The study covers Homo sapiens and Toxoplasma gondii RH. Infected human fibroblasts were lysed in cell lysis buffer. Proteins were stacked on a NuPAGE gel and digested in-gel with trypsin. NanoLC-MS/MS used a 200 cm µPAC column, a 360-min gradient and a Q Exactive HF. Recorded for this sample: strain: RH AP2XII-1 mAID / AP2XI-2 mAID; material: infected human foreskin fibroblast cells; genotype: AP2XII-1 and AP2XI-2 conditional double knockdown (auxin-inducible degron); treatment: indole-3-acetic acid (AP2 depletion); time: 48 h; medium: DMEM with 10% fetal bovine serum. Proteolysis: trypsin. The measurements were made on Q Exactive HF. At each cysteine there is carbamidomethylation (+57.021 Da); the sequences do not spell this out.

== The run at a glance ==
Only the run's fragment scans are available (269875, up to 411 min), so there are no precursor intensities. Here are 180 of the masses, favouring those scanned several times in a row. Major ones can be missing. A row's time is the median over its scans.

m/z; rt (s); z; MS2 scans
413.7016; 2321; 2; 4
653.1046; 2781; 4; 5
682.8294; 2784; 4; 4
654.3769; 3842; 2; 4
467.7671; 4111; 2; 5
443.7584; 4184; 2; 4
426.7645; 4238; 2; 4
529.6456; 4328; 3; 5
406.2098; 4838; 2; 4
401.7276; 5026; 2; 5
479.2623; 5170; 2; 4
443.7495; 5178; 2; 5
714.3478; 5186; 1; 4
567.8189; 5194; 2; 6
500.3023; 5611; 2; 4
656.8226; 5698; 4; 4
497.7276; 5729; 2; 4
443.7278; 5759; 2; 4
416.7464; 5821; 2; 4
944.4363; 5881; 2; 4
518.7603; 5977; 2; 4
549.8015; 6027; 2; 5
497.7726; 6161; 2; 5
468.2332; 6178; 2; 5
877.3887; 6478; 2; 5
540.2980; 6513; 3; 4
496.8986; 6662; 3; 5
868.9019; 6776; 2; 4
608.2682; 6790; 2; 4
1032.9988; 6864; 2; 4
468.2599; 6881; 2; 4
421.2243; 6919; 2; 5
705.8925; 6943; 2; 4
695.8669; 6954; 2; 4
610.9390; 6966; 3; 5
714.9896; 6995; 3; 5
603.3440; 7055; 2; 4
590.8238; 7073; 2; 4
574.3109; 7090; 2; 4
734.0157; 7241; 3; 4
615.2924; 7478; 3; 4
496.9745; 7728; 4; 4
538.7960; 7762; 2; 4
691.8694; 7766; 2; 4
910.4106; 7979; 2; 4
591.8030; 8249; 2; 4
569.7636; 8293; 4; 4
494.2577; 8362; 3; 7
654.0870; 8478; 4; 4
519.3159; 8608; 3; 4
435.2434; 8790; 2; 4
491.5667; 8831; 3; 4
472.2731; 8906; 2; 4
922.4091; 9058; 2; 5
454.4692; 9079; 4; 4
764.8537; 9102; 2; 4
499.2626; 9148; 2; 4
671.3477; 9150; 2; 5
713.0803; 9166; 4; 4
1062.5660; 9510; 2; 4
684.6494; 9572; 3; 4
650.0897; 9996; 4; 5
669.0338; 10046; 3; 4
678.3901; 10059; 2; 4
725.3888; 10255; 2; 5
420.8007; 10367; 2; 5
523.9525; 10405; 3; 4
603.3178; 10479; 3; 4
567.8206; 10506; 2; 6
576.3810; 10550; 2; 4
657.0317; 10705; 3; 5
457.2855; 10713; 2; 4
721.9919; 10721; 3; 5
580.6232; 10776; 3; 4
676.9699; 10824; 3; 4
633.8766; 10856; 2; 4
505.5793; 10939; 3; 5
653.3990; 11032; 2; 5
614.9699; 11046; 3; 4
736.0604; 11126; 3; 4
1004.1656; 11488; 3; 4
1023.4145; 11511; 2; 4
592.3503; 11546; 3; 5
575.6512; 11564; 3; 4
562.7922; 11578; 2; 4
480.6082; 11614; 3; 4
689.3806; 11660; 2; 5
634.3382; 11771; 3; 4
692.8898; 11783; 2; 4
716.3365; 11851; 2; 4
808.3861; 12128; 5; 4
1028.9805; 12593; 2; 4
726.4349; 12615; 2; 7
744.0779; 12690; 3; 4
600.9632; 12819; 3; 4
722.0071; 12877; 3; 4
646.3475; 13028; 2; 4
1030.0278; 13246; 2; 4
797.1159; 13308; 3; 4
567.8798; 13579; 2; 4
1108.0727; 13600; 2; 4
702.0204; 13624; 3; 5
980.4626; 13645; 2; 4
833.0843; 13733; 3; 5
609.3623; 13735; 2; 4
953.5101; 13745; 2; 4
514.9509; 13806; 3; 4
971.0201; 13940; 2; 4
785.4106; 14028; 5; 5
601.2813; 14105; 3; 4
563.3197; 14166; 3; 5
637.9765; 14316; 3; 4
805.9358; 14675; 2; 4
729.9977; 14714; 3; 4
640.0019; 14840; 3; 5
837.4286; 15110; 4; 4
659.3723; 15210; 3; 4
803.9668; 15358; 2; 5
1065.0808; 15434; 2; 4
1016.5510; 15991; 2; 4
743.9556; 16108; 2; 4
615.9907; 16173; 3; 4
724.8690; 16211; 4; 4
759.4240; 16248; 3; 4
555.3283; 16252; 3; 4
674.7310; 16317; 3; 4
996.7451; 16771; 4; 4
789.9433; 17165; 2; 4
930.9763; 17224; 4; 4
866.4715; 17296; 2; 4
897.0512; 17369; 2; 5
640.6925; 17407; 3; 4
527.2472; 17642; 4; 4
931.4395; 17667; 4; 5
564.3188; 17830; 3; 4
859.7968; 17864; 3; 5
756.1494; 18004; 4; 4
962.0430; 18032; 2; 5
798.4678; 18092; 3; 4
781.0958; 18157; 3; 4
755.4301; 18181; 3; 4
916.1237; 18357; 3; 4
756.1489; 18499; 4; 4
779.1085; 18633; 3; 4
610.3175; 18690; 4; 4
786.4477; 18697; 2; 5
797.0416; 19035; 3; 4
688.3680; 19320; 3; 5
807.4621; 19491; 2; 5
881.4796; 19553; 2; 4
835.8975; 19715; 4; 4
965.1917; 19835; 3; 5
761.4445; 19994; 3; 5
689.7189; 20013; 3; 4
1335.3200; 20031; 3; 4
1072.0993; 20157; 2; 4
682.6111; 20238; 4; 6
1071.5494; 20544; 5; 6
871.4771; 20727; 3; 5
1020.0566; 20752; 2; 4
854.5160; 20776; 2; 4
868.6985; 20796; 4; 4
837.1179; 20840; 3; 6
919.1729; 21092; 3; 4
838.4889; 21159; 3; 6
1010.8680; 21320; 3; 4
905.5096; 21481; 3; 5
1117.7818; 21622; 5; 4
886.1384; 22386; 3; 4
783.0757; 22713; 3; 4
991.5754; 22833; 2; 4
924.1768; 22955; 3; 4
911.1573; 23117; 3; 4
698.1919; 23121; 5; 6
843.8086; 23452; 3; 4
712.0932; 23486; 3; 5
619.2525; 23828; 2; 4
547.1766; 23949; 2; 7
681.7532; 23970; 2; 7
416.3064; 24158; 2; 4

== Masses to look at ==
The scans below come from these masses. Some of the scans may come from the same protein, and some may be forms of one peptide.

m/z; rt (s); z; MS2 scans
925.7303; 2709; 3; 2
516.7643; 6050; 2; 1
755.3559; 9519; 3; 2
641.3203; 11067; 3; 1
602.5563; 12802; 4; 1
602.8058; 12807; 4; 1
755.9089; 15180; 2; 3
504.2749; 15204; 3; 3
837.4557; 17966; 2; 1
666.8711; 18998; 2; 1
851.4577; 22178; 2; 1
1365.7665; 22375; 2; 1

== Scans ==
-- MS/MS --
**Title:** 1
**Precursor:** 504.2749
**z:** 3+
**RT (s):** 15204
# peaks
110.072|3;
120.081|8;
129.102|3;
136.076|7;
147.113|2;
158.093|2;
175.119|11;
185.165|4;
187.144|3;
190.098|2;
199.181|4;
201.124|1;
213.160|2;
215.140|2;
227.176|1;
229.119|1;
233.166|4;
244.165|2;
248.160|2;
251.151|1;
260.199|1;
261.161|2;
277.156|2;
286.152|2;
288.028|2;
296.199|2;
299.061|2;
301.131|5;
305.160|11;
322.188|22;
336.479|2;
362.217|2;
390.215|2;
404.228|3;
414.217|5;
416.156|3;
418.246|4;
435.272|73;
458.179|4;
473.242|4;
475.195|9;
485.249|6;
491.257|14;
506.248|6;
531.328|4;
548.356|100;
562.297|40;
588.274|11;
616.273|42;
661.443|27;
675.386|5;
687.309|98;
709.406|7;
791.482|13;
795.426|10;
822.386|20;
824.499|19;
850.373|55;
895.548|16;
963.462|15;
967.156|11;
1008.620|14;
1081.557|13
Explained peaks: 175.12: y1 +R, 322.19: y2 +F, 435.27: y3 +L, 548.36: y4 +L, 661.44: y5 +L, 824.50: y6 +Y, 895.55: y7 +A, 1008.62: y8 +I, 616.27: b5, 687.31: b6 +A, 850.37: b7 +Y, 963.46: b8 +L, 158.09: y1-NH3, 305.16: y2-NH3, 418.25: y3-NH3, 531.33: y4-NH3, 199.18: internal LL-CO, 227.18: internal LL, 233.17: internal LF-CO, 251.15: internal HI, 261.16: internal LF, 277.16: internal YL, 301.13: internal YH, 414.22: internal YHI, 416.16: internal DYH, 485.25: internal YHIA, 110.07: imm H, 120.08: imm F, 136.08: imm Y
Leading candidate: SDYHIAYLLLFR
Conf.: confident, 99%
Not ruled out: none
Source protein: Ubiquitin carboxyl-terminal hydrolase (BN1205_095190, B9PJX3, Toxoplasma gondii)

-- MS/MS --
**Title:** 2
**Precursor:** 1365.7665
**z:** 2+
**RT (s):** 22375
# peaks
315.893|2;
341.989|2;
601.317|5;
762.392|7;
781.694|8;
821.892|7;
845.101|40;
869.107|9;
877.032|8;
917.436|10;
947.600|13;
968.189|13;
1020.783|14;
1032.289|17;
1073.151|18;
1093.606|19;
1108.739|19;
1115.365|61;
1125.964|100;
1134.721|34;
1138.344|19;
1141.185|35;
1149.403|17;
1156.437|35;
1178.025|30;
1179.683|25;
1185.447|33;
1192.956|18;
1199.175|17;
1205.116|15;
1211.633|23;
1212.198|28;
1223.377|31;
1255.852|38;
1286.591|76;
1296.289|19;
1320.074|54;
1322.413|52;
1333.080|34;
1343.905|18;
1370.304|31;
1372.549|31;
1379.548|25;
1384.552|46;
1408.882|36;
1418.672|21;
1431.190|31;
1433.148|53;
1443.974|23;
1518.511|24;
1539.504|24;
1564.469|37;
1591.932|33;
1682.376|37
Explained peaks: -
Leading candidate: none found

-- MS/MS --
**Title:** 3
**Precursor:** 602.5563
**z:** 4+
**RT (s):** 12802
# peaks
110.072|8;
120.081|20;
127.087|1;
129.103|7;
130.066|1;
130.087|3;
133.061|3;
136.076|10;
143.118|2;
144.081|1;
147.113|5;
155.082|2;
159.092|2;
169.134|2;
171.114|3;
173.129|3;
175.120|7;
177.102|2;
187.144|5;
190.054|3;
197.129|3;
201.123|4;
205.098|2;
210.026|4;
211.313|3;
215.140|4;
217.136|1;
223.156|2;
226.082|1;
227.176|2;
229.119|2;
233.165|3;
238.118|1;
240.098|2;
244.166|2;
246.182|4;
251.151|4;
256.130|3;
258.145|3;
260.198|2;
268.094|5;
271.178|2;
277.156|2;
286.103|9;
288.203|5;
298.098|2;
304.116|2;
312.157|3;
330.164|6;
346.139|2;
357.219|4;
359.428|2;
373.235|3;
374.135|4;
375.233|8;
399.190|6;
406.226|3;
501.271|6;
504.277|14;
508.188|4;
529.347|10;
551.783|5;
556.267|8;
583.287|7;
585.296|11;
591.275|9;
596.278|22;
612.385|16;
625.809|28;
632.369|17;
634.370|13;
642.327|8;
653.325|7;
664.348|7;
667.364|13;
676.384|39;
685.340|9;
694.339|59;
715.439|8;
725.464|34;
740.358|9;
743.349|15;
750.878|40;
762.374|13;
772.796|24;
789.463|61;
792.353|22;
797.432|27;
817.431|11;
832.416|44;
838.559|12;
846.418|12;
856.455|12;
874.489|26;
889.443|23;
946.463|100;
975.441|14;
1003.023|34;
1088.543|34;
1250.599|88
Explained peaks: 175.12: y1 +R, 288.20: y2 +L, 375.23: y3 +S, 504.28: y4 +E, 632.37: y5 +K, 373.24: y6 2+ +L, 874.49: y7 +E, 1250.60: y10 +CTD, 625.81: y10 2+, 694.34: y11 2+ +H, 750.88: y12 2+ +L, 832.42: y13 2+ +Y, 946.46: y15 2+ +DL, 1003.02: y16 2+ +L, 205.10: b2 +FG, 271.18: y2-NH3, 357.22: y3-H2O, 685.34: y11-H2O 2+, 889.44: b8-H2O, 177.10: a2, 127.09: internal GP-CO, 155.08: internal GP, 173.13: internal SL-CO, 187.14: internal TL-CO, 197.13: internal TL-H2O, 201.12: internal SL, 215.14: internal TL, 223.16: internal LH-CO, 229.12: internal LD, 238.12: internal GPT-H2O, 251.15: internal LH, 256.13: internal GPT, 258.15: internal KE, 277.16: internal LY, 298.10: internal HC, 312.16: internal TLD-H2O, 330.16: internal TLD, 110.07: imm H, 120.08: imm F, 136.08: imm Y
Leading candidate: FGPTLDLYLHCTDELKESLR
Conf.: confident, 99%
Not ruled out: none
Source protein: Ubiquitin carboxyl-terminal hydrolase (BN1205_095190, B9PJX3, Toxoplasma gondii)

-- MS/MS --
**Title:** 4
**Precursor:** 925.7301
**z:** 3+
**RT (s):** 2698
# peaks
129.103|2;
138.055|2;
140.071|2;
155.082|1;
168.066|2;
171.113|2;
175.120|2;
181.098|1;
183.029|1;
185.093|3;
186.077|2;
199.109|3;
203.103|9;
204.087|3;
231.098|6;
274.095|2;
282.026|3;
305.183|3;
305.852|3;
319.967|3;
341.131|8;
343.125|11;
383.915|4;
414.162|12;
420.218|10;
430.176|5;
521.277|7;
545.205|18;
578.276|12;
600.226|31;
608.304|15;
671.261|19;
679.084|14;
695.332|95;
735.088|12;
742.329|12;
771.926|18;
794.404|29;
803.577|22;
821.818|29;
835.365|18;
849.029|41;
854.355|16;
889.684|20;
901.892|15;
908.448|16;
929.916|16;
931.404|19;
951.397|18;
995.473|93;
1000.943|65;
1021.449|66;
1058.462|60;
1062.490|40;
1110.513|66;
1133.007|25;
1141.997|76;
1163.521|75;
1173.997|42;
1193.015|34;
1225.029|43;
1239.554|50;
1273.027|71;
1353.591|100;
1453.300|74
Explained peaks: 175.12: y1 +R, 420.22: y4 +GST, 521.28: y5 +T, 608.30: y6 +S, 695.33: y7 +S, 794.40: y8 +V, 908.45: y9 +N, 995.47: y10 +S, 1110.51: y11 +D, 1239.55: y12 +E, 1353.59: y13 +N, 929.92: y17 2+, 1000.94: y19 2+ +AA, 1058.46: y20 2+ +D, 1174.00: y22 2+ +CA, 1273.03: y24 2+ +PT, 849.03: y24 3+, 231.10: b2 +TE, 1142.00: y22-CH4SO 2+, 203.10: a2, 171.11: internal PT-CO, 181.10: internal PT-H2O, 199.11: internal PT, 430.18: internal PTCA, 545.21: internal PTCAD
Leading candidate: TEPTCADAAM[+15.9949]TEKNEDSNVSSTGSTR
Conf.: confident, 99%
Not ruled out: none
Source protein: Ubiquitin carboxyl-terminal hydrolase (BN1205_095190, B9PJX3, Toxoplasma gondii)

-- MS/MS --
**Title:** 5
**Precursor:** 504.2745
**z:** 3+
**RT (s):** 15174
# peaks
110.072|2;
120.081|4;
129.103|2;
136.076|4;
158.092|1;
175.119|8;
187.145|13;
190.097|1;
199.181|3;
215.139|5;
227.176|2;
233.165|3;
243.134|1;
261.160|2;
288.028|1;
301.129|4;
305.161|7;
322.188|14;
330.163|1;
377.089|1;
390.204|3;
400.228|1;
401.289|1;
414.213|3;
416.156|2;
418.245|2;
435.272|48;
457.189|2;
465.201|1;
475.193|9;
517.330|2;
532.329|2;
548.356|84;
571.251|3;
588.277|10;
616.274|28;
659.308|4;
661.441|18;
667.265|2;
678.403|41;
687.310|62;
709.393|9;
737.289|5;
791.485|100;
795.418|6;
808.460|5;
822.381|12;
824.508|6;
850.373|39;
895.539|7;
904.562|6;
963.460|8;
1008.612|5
The same precursor as scan 1. The peaks in common include scan 1's b8, y1, y2, y3, y4, y5, y6 and y7.
Explained peaks: 175.12: y1 +R, 322.19: y2 +F, 435.27: y3 +L, 548.36: y4 +L, 661.44: y5 +L, 824.51: y6 +Y, 895.54: y7 +A, 616.27: b5, 687.31: b6 +A, 850.37: b7 +Y, 963.46: b8 +L, 158.09: y1-NH3, 305.16: y2-NH3, 418.25: y3-NH3, 588.28: a5, 822.38: a7, 199.18: internal LL-CO, 227.18: internal LL, 233.17: internal LF-CO, 261.16: internal LF, 301.13: internal YH, 414.21: internal YHI, 416.16: internal DYH, 110.07: imm H, 120.08: imm F, 136.08: imm Y
Leading candidate: SDYHIAYLLLFR
Conf.: confident, 99%
Not ruled out: none
Source protein: Ubiquitin carboxyl-terminal hydrolase (BN1205_095190, B9PJX3, Toxoplasma gondii)

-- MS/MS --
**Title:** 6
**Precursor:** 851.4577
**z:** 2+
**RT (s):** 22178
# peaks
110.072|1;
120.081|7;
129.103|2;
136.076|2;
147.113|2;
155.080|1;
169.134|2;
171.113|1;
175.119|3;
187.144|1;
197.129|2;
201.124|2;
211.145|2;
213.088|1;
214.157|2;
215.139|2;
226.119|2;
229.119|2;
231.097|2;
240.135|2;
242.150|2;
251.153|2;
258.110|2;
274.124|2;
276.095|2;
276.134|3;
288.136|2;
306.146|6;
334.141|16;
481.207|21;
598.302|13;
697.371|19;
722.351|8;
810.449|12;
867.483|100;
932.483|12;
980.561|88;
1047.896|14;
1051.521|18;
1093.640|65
Explained peaks: 175.12: y1 +R, 598.30: y5, 697.37: y6 +V, 810.45: y7 +I, 867.48: y8 +G, 980.56: y9 +L, 1093.64: y10 +L, 334.14: b3 +[+27.9949]-TGF, 481.21: b4 +F, 722.35: b6 +QL, 306.15: a3, 171.11: internal LG, 201.12: internal VT, 242.15: internal QL, 276.13: internal FQ, 110.07: imm H, 120.08: imm F
Leading candidate: [+27.9949]-TGFFQLLGIVTHQGR
Conf.: fairly confident, 85%
Not ruled out: none
Source protein: Ubiquitin carboxyl-terminal hydrolase (BN1205_095190, B9PJX3, Toxoplasma gondii)

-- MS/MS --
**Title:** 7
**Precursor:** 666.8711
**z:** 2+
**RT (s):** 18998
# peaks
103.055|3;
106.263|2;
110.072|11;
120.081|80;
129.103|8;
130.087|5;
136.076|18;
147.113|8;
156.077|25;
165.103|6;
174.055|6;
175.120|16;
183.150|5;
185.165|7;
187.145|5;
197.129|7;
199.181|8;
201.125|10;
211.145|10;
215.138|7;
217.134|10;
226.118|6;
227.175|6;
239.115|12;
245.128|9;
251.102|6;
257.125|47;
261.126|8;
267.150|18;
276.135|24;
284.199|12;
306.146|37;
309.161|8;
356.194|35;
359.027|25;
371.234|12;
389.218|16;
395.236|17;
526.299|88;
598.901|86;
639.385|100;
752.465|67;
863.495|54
Explained peaks: 156.08: y1 +H, 257.13: y2 +T, 356.19: y3 +V, 526.30: y5 +GI, 639.39: y6 +L, 752.47: y7 +L, 306.15: b3 +TGF, 239.12: y2-H2O, 863.50: y8-NH3, 199.18: internal LL-CO, 201.13: internal VT, 227.18: internal LL, 276.14: internal FQ, 284.20: internal LLG, 389.22: internal FQL, 110.07: imm H, 120.08: imm F
Leading candidate: TGFFQLLGIVTH
Conf.: confident, 99%
Not ruled out: none
Source protein: Ubiquitin carboxyl-terminal hydrolase (BN1205_095190, B9PJX3, Toxoplasma gondii)

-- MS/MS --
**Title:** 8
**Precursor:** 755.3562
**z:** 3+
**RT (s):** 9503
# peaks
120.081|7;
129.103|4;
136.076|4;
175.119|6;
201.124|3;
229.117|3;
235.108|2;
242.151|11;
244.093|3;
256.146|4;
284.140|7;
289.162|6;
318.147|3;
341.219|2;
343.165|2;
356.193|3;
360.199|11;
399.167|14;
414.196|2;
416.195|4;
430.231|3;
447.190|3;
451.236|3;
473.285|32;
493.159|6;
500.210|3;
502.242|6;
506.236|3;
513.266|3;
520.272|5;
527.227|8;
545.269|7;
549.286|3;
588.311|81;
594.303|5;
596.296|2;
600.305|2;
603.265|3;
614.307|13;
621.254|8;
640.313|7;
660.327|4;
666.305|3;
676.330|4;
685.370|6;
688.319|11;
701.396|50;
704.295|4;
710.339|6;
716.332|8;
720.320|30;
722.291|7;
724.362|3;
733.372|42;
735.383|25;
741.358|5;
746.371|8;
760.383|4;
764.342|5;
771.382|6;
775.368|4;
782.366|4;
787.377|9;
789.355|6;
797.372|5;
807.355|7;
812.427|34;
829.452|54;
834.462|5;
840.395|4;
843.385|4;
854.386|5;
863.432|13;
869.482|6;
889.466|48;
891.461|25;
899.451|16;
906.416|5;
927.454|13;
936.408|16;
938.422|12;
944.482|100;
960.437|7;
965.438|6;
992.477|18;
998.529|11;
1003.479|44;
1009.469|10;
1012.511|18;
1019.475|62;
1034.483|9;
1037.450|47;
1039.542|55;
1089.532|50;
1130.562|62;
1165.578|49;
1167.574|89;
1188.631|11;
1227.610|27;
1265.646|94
Explained peaks: 175.12: y1 +R, 289.16: y3 +GG, 360.20: y4 +A, 473.29: y5 +L, 588.31: y6 +D, 701.40: y7 +I, 829.45: y8 +Q, 944.48: y9 +D, 1130.56: y10 +W, 1227.61: y11 +P, 614.31: y11 2+, 493.16: b4, 621.25: b5 +K, 720.32: b6 +V, 807.36: b7 +S, 1037.45: b9 +ET, 812.43: y8-NH3, 927.45: y9-NH3, 992.48: y18-H2O 2+, 235.11: a2, 242.15: internal LAG, 399.17: internal PWD, 430.23: internal DKVS, 527.23: internal PWDQ, 640.31: internal PWDQI, 120.08: imm F
Leading candidate: FDDDKVSETPWDQIDLAGGR
Conf.: confident, 99%
Not ruled out: none
Source protein: Ubiquitin carboxyl-terminal hydrolase (BN1205_095190, B9PJX3, Toxoplasma gondii)

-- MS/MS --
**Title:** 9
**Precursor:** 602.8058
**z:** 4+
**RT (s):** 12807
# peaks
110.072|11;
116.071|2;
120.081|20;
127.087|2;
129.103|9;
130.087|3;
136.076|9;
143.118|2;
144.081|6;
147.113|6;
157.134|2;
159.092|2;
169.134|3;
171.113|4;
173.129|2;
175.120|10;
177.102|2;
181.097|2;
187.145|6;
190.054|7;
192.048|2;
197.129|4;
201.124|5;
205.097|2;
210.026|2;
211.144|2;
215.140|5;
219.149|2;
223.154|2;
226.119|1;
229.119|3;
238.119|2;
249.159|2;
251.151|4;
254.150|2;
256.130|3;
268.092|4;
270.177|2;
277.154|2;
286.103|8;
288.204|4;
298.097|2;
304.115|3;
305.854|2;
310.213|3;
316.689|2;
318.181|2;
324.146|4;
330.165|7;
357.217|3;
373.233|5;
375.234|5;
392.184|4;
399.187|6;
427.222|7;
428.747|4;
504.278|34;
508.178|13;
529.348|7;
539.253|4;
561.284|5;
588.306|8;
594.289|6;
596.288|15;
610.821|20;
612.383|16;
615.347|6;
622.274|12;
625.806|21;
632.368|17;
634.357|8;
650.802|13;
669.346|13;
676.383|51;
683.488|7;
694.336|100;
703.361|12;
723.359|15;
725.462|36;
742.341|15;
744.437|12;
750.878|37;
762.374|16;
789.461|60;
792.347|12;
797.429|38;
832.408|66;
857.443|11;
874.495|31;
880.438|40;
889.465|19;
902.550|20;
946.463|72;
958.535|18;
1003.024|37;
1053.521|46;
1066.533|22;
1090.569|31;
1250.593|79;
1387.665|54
Explained peaks: 175.12: y1 +R, 288.20: y2 +L, 375.23: y3 +S, 504.28: y4 +E, 632.37: y5 +K, 316.69: y5 2+, 373.23: y6 2+ +L, 249.16: y6 3+, 874.50: y7 +E, 1090.57: y9 +TD, 1250.59: y10 +C, 625.81: y10 2+, 1387.67: y11 +H, 694.34: y11 2+, 750.88: y12 2+ +L, 832.41: y13 2+ +Y, 946.46: y15 2+ +DL, 1053.52: y17 2+ +TL, 205.10: b2 +FG, 615.35: y5-NH3, 428.75: y7-H2O 2+, 880.44: y14-NH3 2+, 177.10: a2, 173.13: internal SL-CO, 187.15: internal TL-CO, 197.13: internal TL-H2O, 201.12: internal SL, 215.14: internal TL, 223.15: internal LH-CO, 229.12: internal LD, 238.12: internal GPT-H2O, 251.15: internal LH, 256.13: internal GPT, 277.15: internal LY, 298.10: internal HC, 330.17: internal TLD, 392.18: internal DLY, 427.22: internal PTLD, 703.36: internal PTLDLY, 110.07: imm H, 120.08: imm F, 136.08: imm Y
Leading candidate: FGPTLDLYLHCTDELKESLR with an M+1 precursor
Conf.: confident, 99%
Not ruled out: none
Source protein: Ubiquitin carboxyl-terminal hydrolase (BN1205_095190, B9PJX3, Toxoplasma gondii)

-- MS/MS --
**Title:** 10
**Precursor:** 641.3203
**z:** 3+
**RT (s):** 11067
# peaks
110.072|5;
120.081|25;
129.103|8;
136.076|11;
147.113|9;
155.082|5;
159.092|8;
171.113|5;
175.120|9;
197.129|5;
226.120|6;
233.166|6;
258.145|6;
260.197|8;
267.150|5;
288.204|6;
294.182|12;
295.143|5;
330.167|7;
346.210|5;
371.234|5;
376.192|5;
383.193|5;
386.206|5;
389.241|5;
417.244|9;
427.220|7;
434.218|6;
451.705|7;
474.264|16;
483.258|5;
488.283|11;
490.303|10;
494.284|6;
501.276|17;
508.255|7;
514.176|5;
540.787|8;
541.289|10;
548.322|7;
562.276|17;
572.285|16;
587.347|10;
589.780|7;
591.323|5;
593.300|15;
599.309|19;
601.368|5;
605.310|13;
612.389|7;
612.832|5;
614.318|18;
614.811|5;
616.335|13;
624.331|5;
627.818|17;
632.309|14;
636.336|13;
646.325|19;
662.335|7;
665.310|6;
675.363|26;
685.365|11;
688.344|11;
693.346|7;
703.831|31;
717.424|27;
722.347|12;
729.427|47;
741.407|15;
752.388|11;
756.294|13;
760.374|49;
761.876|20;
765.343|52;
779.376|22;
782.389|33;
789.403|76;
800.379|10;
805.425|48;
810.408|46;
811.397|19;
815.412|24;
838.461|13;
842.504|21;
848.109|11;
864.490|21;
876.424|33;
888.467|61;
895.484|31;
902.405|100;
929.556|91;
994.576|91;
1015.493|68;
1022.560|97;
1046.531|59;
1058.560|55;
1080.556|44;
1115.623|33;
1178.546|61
Relative to scan 3, the neutral mass is about 485.26 Da lighter. Moved by the same mass, divided by the ion's charge: scan 3's y5 to 147.11 (y1 here), y7 to 389.24 (y3 here), y10 to 765.34 (y6 here), y11 2+ to 451.71 (y7 2+ here), y12 2+ to 508.26 (y8 2+ here).
Explained peaks: 147.11: y1 +K, 260.20: y2 +L, 389.24: y3 +E, 605.31: y5 +TD, 765.34: y6 +C, 902.41: y7 +H, 451.71: y7 2+, 1015.49: y8 +L, 508.26: y8 2+, 1178.55: y9 +Y, 589.78: y9 2+, 646.33: y10 2+ +L, 703.83: y11 2+ +D, 760.37: y12 2+ +L, 129.10: y1-H2O, 371.23: y3-H2O, 330.17: internal TLD, 427.22: internal PTLD, 514.18: internal HCTD, 110.07: imm H, 120.08: imm F, 136.08: imm Y
Leading candidate: FGPTLDLYLHCTDELK
Conf.: confident, 99%
Not ruled out: none
Source protein: Ubiquitin carboxyl-terminal hydrolase (BN1205_095190, B9PJX3, Toxoplasma gondii)

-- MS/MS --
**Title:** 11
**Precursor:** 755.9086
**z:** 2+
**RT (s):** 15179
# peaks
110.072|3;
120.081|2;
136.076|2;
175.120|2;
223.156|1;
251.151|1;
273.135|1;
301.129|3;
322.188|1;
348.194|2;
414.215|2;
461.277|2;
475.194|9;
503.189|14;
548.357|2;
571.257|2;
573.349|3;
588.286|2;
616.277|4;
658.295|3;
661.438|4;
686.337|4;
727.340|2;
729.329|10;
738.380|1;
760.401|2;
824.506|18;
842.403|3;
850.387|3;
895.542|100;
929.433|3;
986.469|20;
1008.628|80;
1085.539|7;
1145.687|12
Same neutral mass as scan 1, at another charge and at about the same time. Recurring here: scan 1's b5, y1, y2, y4, y5, y6, y7 and y8.
Explained peaks: 175.12: y1 +R, 322.19: y2 +F, 548.36: y4 +LL, 661.44: y5 +L, 824.51: y6 +Y, 895.54: y7 +A, 1008.63: y8 +I, 1145.69: y9 +H, 573.35: y9 2+, 503.19: b4, 616.28: b5 +I, 475.19: a4, 223.16: internal HI-CO, 251.15: internal HI, 273.14: internal YH-CO, 301.13: internal YH, 348.19: internal IAY, 414.22: internal YHI, 461.28: internal IAYL, 110.07: imm H, 120.08: imm F, 136.08: imm Y
Leading candidate: SDYHIAYLLLFR
Conf.: confident, 99%
Not ruled out: none
Source protein: Ubiquitin carboxyl-terminal hydrolase (BN1205_095190, B9PJX3, Toxoplasma gondii)
Apparently also in the isolation window: GSSFLQQVGM[+15.9949]EVGSLASSHGDR, 3+, precursor 755.69. Ions: 571.26: y5, 658.30: y6, 729.33: y7, 986.47: y10, 1085.54: y11

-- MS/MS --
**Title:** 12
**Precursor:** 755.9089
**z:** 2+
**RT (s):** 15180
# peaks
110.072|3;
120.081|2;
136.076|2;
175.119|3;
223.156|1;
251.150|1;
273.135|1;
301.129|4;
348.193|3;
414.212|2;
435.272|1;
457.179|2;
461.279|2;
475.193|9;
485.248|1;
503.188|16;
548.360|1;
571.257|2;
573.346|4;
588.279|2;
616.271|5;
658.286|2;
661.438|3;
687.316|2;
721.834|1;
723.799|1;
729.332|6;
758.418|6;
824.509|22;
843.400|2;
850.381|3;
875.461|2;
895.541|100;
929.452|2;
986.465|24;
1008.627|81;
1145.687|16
Same neutral mass as scan 1, in a different charge state and at about the same time. The peaks in common include scan 1's b7, y1, y3, y4, y5, y6, y7 and y8.
Explained peaks: 175.12: y1 +R, 435.27: y3 +LF, 548.36: y4 +L, 661.44: y5 +L, 824.51: y6 +Y, 895.54: y7 +A, 1008.63: y8 +I, 1145.69: y9 +H, 573.35: y9 2+, 503.19: b4, 616.27: b5 +I, 687.32: b6 +A, 850.38: b7 +Y, 475.19: a4, 588.28: a5, 223.16: internal HI-CO, 251.15: internal HI, 273.14: internal YH-CO, 301.13: internal YH, 348.19: internal IAY, 414.21: internal YHI, 461.28: internal IAYL, 485.25: internal YHIA, 110.07: imm H, 120.08: imm F, 136.08: imm Y
Leading candidate: SDYHIAYLLLFR
Conf.: confident, 99%
Not ruled out: none
Source protein: Ubiquitin carboxyl-terminal hydrolase (BN1205_095190, B9PJX3, Toxoplasma gondii)
Apparently also in the isolation window: GSSFLQQVGM[+15.9949]EVGSLASSHGDR, 3+, precursor 755.69. Ions: 571.26: y5, 729.33: y7, 929.45: y9, 986.47: y10

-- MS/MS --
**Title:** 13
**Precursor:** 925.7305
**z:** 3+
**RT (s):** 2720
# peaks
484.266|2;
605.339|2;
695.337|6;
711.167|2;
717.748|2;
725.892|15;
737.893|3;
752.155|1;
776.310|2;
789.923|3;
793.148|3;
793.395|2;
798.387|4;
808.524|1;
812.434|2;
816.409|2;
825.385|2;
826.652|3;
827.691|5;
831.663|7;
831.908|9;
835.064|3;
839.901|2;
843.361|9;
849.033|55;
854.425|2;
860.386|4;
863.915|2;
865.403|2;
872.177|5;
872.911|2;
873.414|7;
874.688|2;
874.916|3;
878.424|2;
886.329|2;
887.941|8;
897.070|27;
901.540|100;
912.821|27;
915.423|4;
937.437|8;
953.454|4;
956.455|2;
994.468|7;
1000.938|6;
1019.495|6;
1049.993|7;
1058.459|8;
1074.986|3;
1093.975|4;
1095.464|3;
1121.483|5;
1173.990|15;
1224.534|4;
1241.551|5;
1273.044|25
Same precursor as scan 4 and at about the same time. The peaks in common include that scan's y7, y19 2+, y20 2+, y22 2+, y24 2+ and y24 3+.
Explained peaks: 695.34: y7, 1000.94: y19 2+, 1058.46: y20 2+ +D, 1093.98: y21 2+ +A, 1173.99: y22 2+ +C, 1224.53: y23 2+ +T, 1273.04: y24 2+ +P, 849.03: y24 3+
Leading candidate: TEPTCADAAM[+15.9949]TEKNEDSNVSSTGSTR
Conf.: fairly confident, 90%
Not ruled out: none
Source protein: Ubiquitin carboxyl-terminal hydrolase (BN1205_095190, B9PJX3, Toxoplasma gondii)

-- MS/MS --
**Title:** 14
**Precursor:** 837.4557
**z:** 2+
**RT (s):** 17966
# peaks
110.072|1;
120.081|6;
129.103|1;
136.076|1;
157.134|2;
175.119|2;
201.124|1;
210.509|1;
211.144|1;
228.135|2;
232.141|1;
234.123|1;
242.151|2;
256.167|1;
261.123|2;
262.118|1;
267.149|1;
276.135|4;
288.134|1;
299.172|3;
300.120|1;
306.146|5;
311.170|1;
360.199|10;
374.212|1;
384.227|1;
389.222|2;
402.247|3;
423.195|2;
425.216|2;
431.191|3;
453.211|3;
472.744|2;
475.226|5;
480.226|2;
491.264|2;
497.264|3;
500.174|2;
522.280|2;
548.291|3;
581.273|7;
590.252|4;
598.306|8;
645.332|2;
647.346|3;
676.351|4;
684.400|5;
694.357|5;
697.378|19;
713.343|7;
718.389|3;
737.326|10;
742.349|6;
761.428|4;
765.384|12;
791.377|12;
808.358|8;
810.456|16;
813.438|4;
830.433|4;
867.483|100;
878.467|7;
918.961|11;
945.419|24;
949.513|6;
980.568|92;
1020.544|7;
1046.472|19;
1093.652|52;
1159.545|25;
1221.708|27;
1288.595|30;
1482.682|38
Against scan 6, this peptide measures about 28.00 Da lighter. The peaks in common include that scan's y1, y5, y6, y7, y8, y9 and y10. Moved by the same mass: that scan's b4 to 453.21, b6 to 694.36.
Explained peaks: 175.12: y1 +R, 232.14: y2 +G, 360.20: y3 +Q, 497.26: y4 +H, 598.31: y5 +T, 697.38: y6 +V, 810.46: y7 +I, 867.48: y8 +G, 980.57: y9 +L, 1093.65: y10 +L, 1221.71: y11 +Q, 306.15: b3 +TGF, 453.21: b4 +F, 581.27: b5 +Q, 694.36: b6 +L, 480.23: y4-NH3, 288.13: b3-H2O, 676.35: b6-H2O, 425.22: a4, 201.12: internal VT, 242.15: internal QL, 276.14: internal FQ, 389.22: internal FQL, 110.07: imm H, 120.08: imm F
Leading candidate: TGFFQLLGIVTHQGR
Conf.: fairly confident, 90%
Not ruled out: none
Source protein: Ubiquitin carboxyl-terminal hydrolase (BN1205_095190, B9PJX3, Toxoplasma gondii)

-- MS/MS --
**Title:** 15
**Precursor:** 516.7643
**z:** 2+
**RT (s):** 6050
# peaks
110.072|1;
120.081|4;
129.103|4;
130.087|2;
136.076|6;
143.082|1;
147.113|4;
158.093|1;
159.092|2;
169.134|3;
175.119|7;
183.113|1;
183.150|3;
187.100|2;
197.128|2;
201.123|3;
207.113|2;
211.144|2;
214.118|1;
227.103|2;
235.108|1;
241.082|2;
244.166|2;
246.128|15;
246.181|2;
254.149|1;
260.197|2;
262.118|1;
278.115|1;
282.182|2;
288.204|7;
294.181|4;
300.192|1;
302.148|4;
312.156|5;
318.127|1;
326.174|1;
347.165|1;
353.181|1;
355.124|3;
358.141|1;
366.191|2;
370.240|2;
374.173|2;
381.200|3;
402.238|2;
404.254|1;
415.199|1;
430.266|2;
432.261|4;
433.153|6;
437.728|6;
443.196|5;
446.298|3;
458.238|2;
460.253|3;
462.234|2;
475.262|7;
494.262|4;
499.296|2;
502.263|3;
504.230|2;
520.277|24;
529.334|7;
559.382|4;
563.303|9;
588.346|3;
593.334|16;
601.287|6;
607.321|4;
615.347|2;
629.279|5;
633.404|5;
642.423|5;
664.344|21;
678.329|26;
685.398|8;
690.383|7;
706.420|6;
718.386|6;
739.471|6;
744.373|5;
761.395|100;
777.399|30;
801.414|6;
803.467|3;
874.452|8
Explained peaks: 147.11: y1 +K, 246.18: y2 +V, 432.26: y3 +W, 563.30: y4 +M, 678.33: y5 +D, 777.40: y6 +V, 874.45: y7 +P, 437.73: y7 2+, 129.10: y1-H2O, 130.09: y1-NH3, 159.09: imm W
Leading candidate: ASPVDMWVK
Conf.: confident, 99%
Not ruled out: none
Source protein: Ubiquitin carboxyl-terminal hydrolase (BN1205_095190, B9PJX3, Toxoplasma gondii)
Apparently also in the isolation window: CLPGFLGDR, 2+, precursor 517.76. Ions: 175.12: y1, 347.17: y3, 460.25: y4, 607.32: y5, 664.34: y6, 761.40: y7

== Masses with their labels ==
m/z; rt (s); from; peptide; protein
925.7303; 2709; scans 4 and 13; TEPTCADAAM[+15.9949]TEKNEDSNVSSTGSTR; Ubiquitin carboxyl-terminal hydrolase (B9PJX3)
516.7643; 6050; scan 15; ASPVDMWVK; Ubiquitin carboxyl-terminal hydrolase (B9PJX3)
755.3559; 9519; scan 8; FDDDKVSETPWDQIDLAGGR; Ubiquitin carboxyl-terminal hydrolase (B9PJX3)
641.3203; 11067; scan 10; FGPTLDLYLHCTDELK; Ubiquitin carboxyl-terminal hydrolase (B9PJX3)
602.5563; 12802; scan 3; FGPTLDLYLHCTDELKESLR; Ubiquitin carboxyl-terminal hydrolase (B9PJX3)
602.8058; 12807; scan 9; FGPTLDLYLHCTDELKESLR with an M+1 precursor; Ubiquitin carboxyl-terminal hydrolase (B9PJX3)
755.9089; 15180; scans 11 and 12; SDYHIAYLLLFR; Ubiquitin carboxyl-terminal hydrolase (B9PJX3)
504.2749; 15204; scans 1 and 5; SDYHIAYLLLFR; Ubiquitin carboxyl-terminal hydrolase (B9PJX3)
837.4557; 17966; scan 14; TGFFQLLGIVTHQGR; Ubiquitin carboxyl-terminal hydrolase (B9PJX3)
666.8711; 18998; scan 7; TGFFQLLGIVTH; Ubiquitin carboxyl-terminal hydrolase (B9PJX3)
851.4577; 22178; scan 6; [+27.9949]-TGFFQLLGIVTHQGR; Ubiquitin carboxyl-terminal hydrolase (B9PJX3)
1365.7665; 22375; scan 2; unknown; -

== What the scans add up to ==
- Scans 1, 3, 4, 5, 6, 7, 8, 9, 10, 11, 12, 13, 14 and 15: 8 peptides of Ubiquitin carboxyl-terminal hydrolase (BN1205_095190, B9PJX3, Toxoplasma gondii). These scans cover residues 386-405, 435-460, 464-478 and 528-568 of its 607 residues.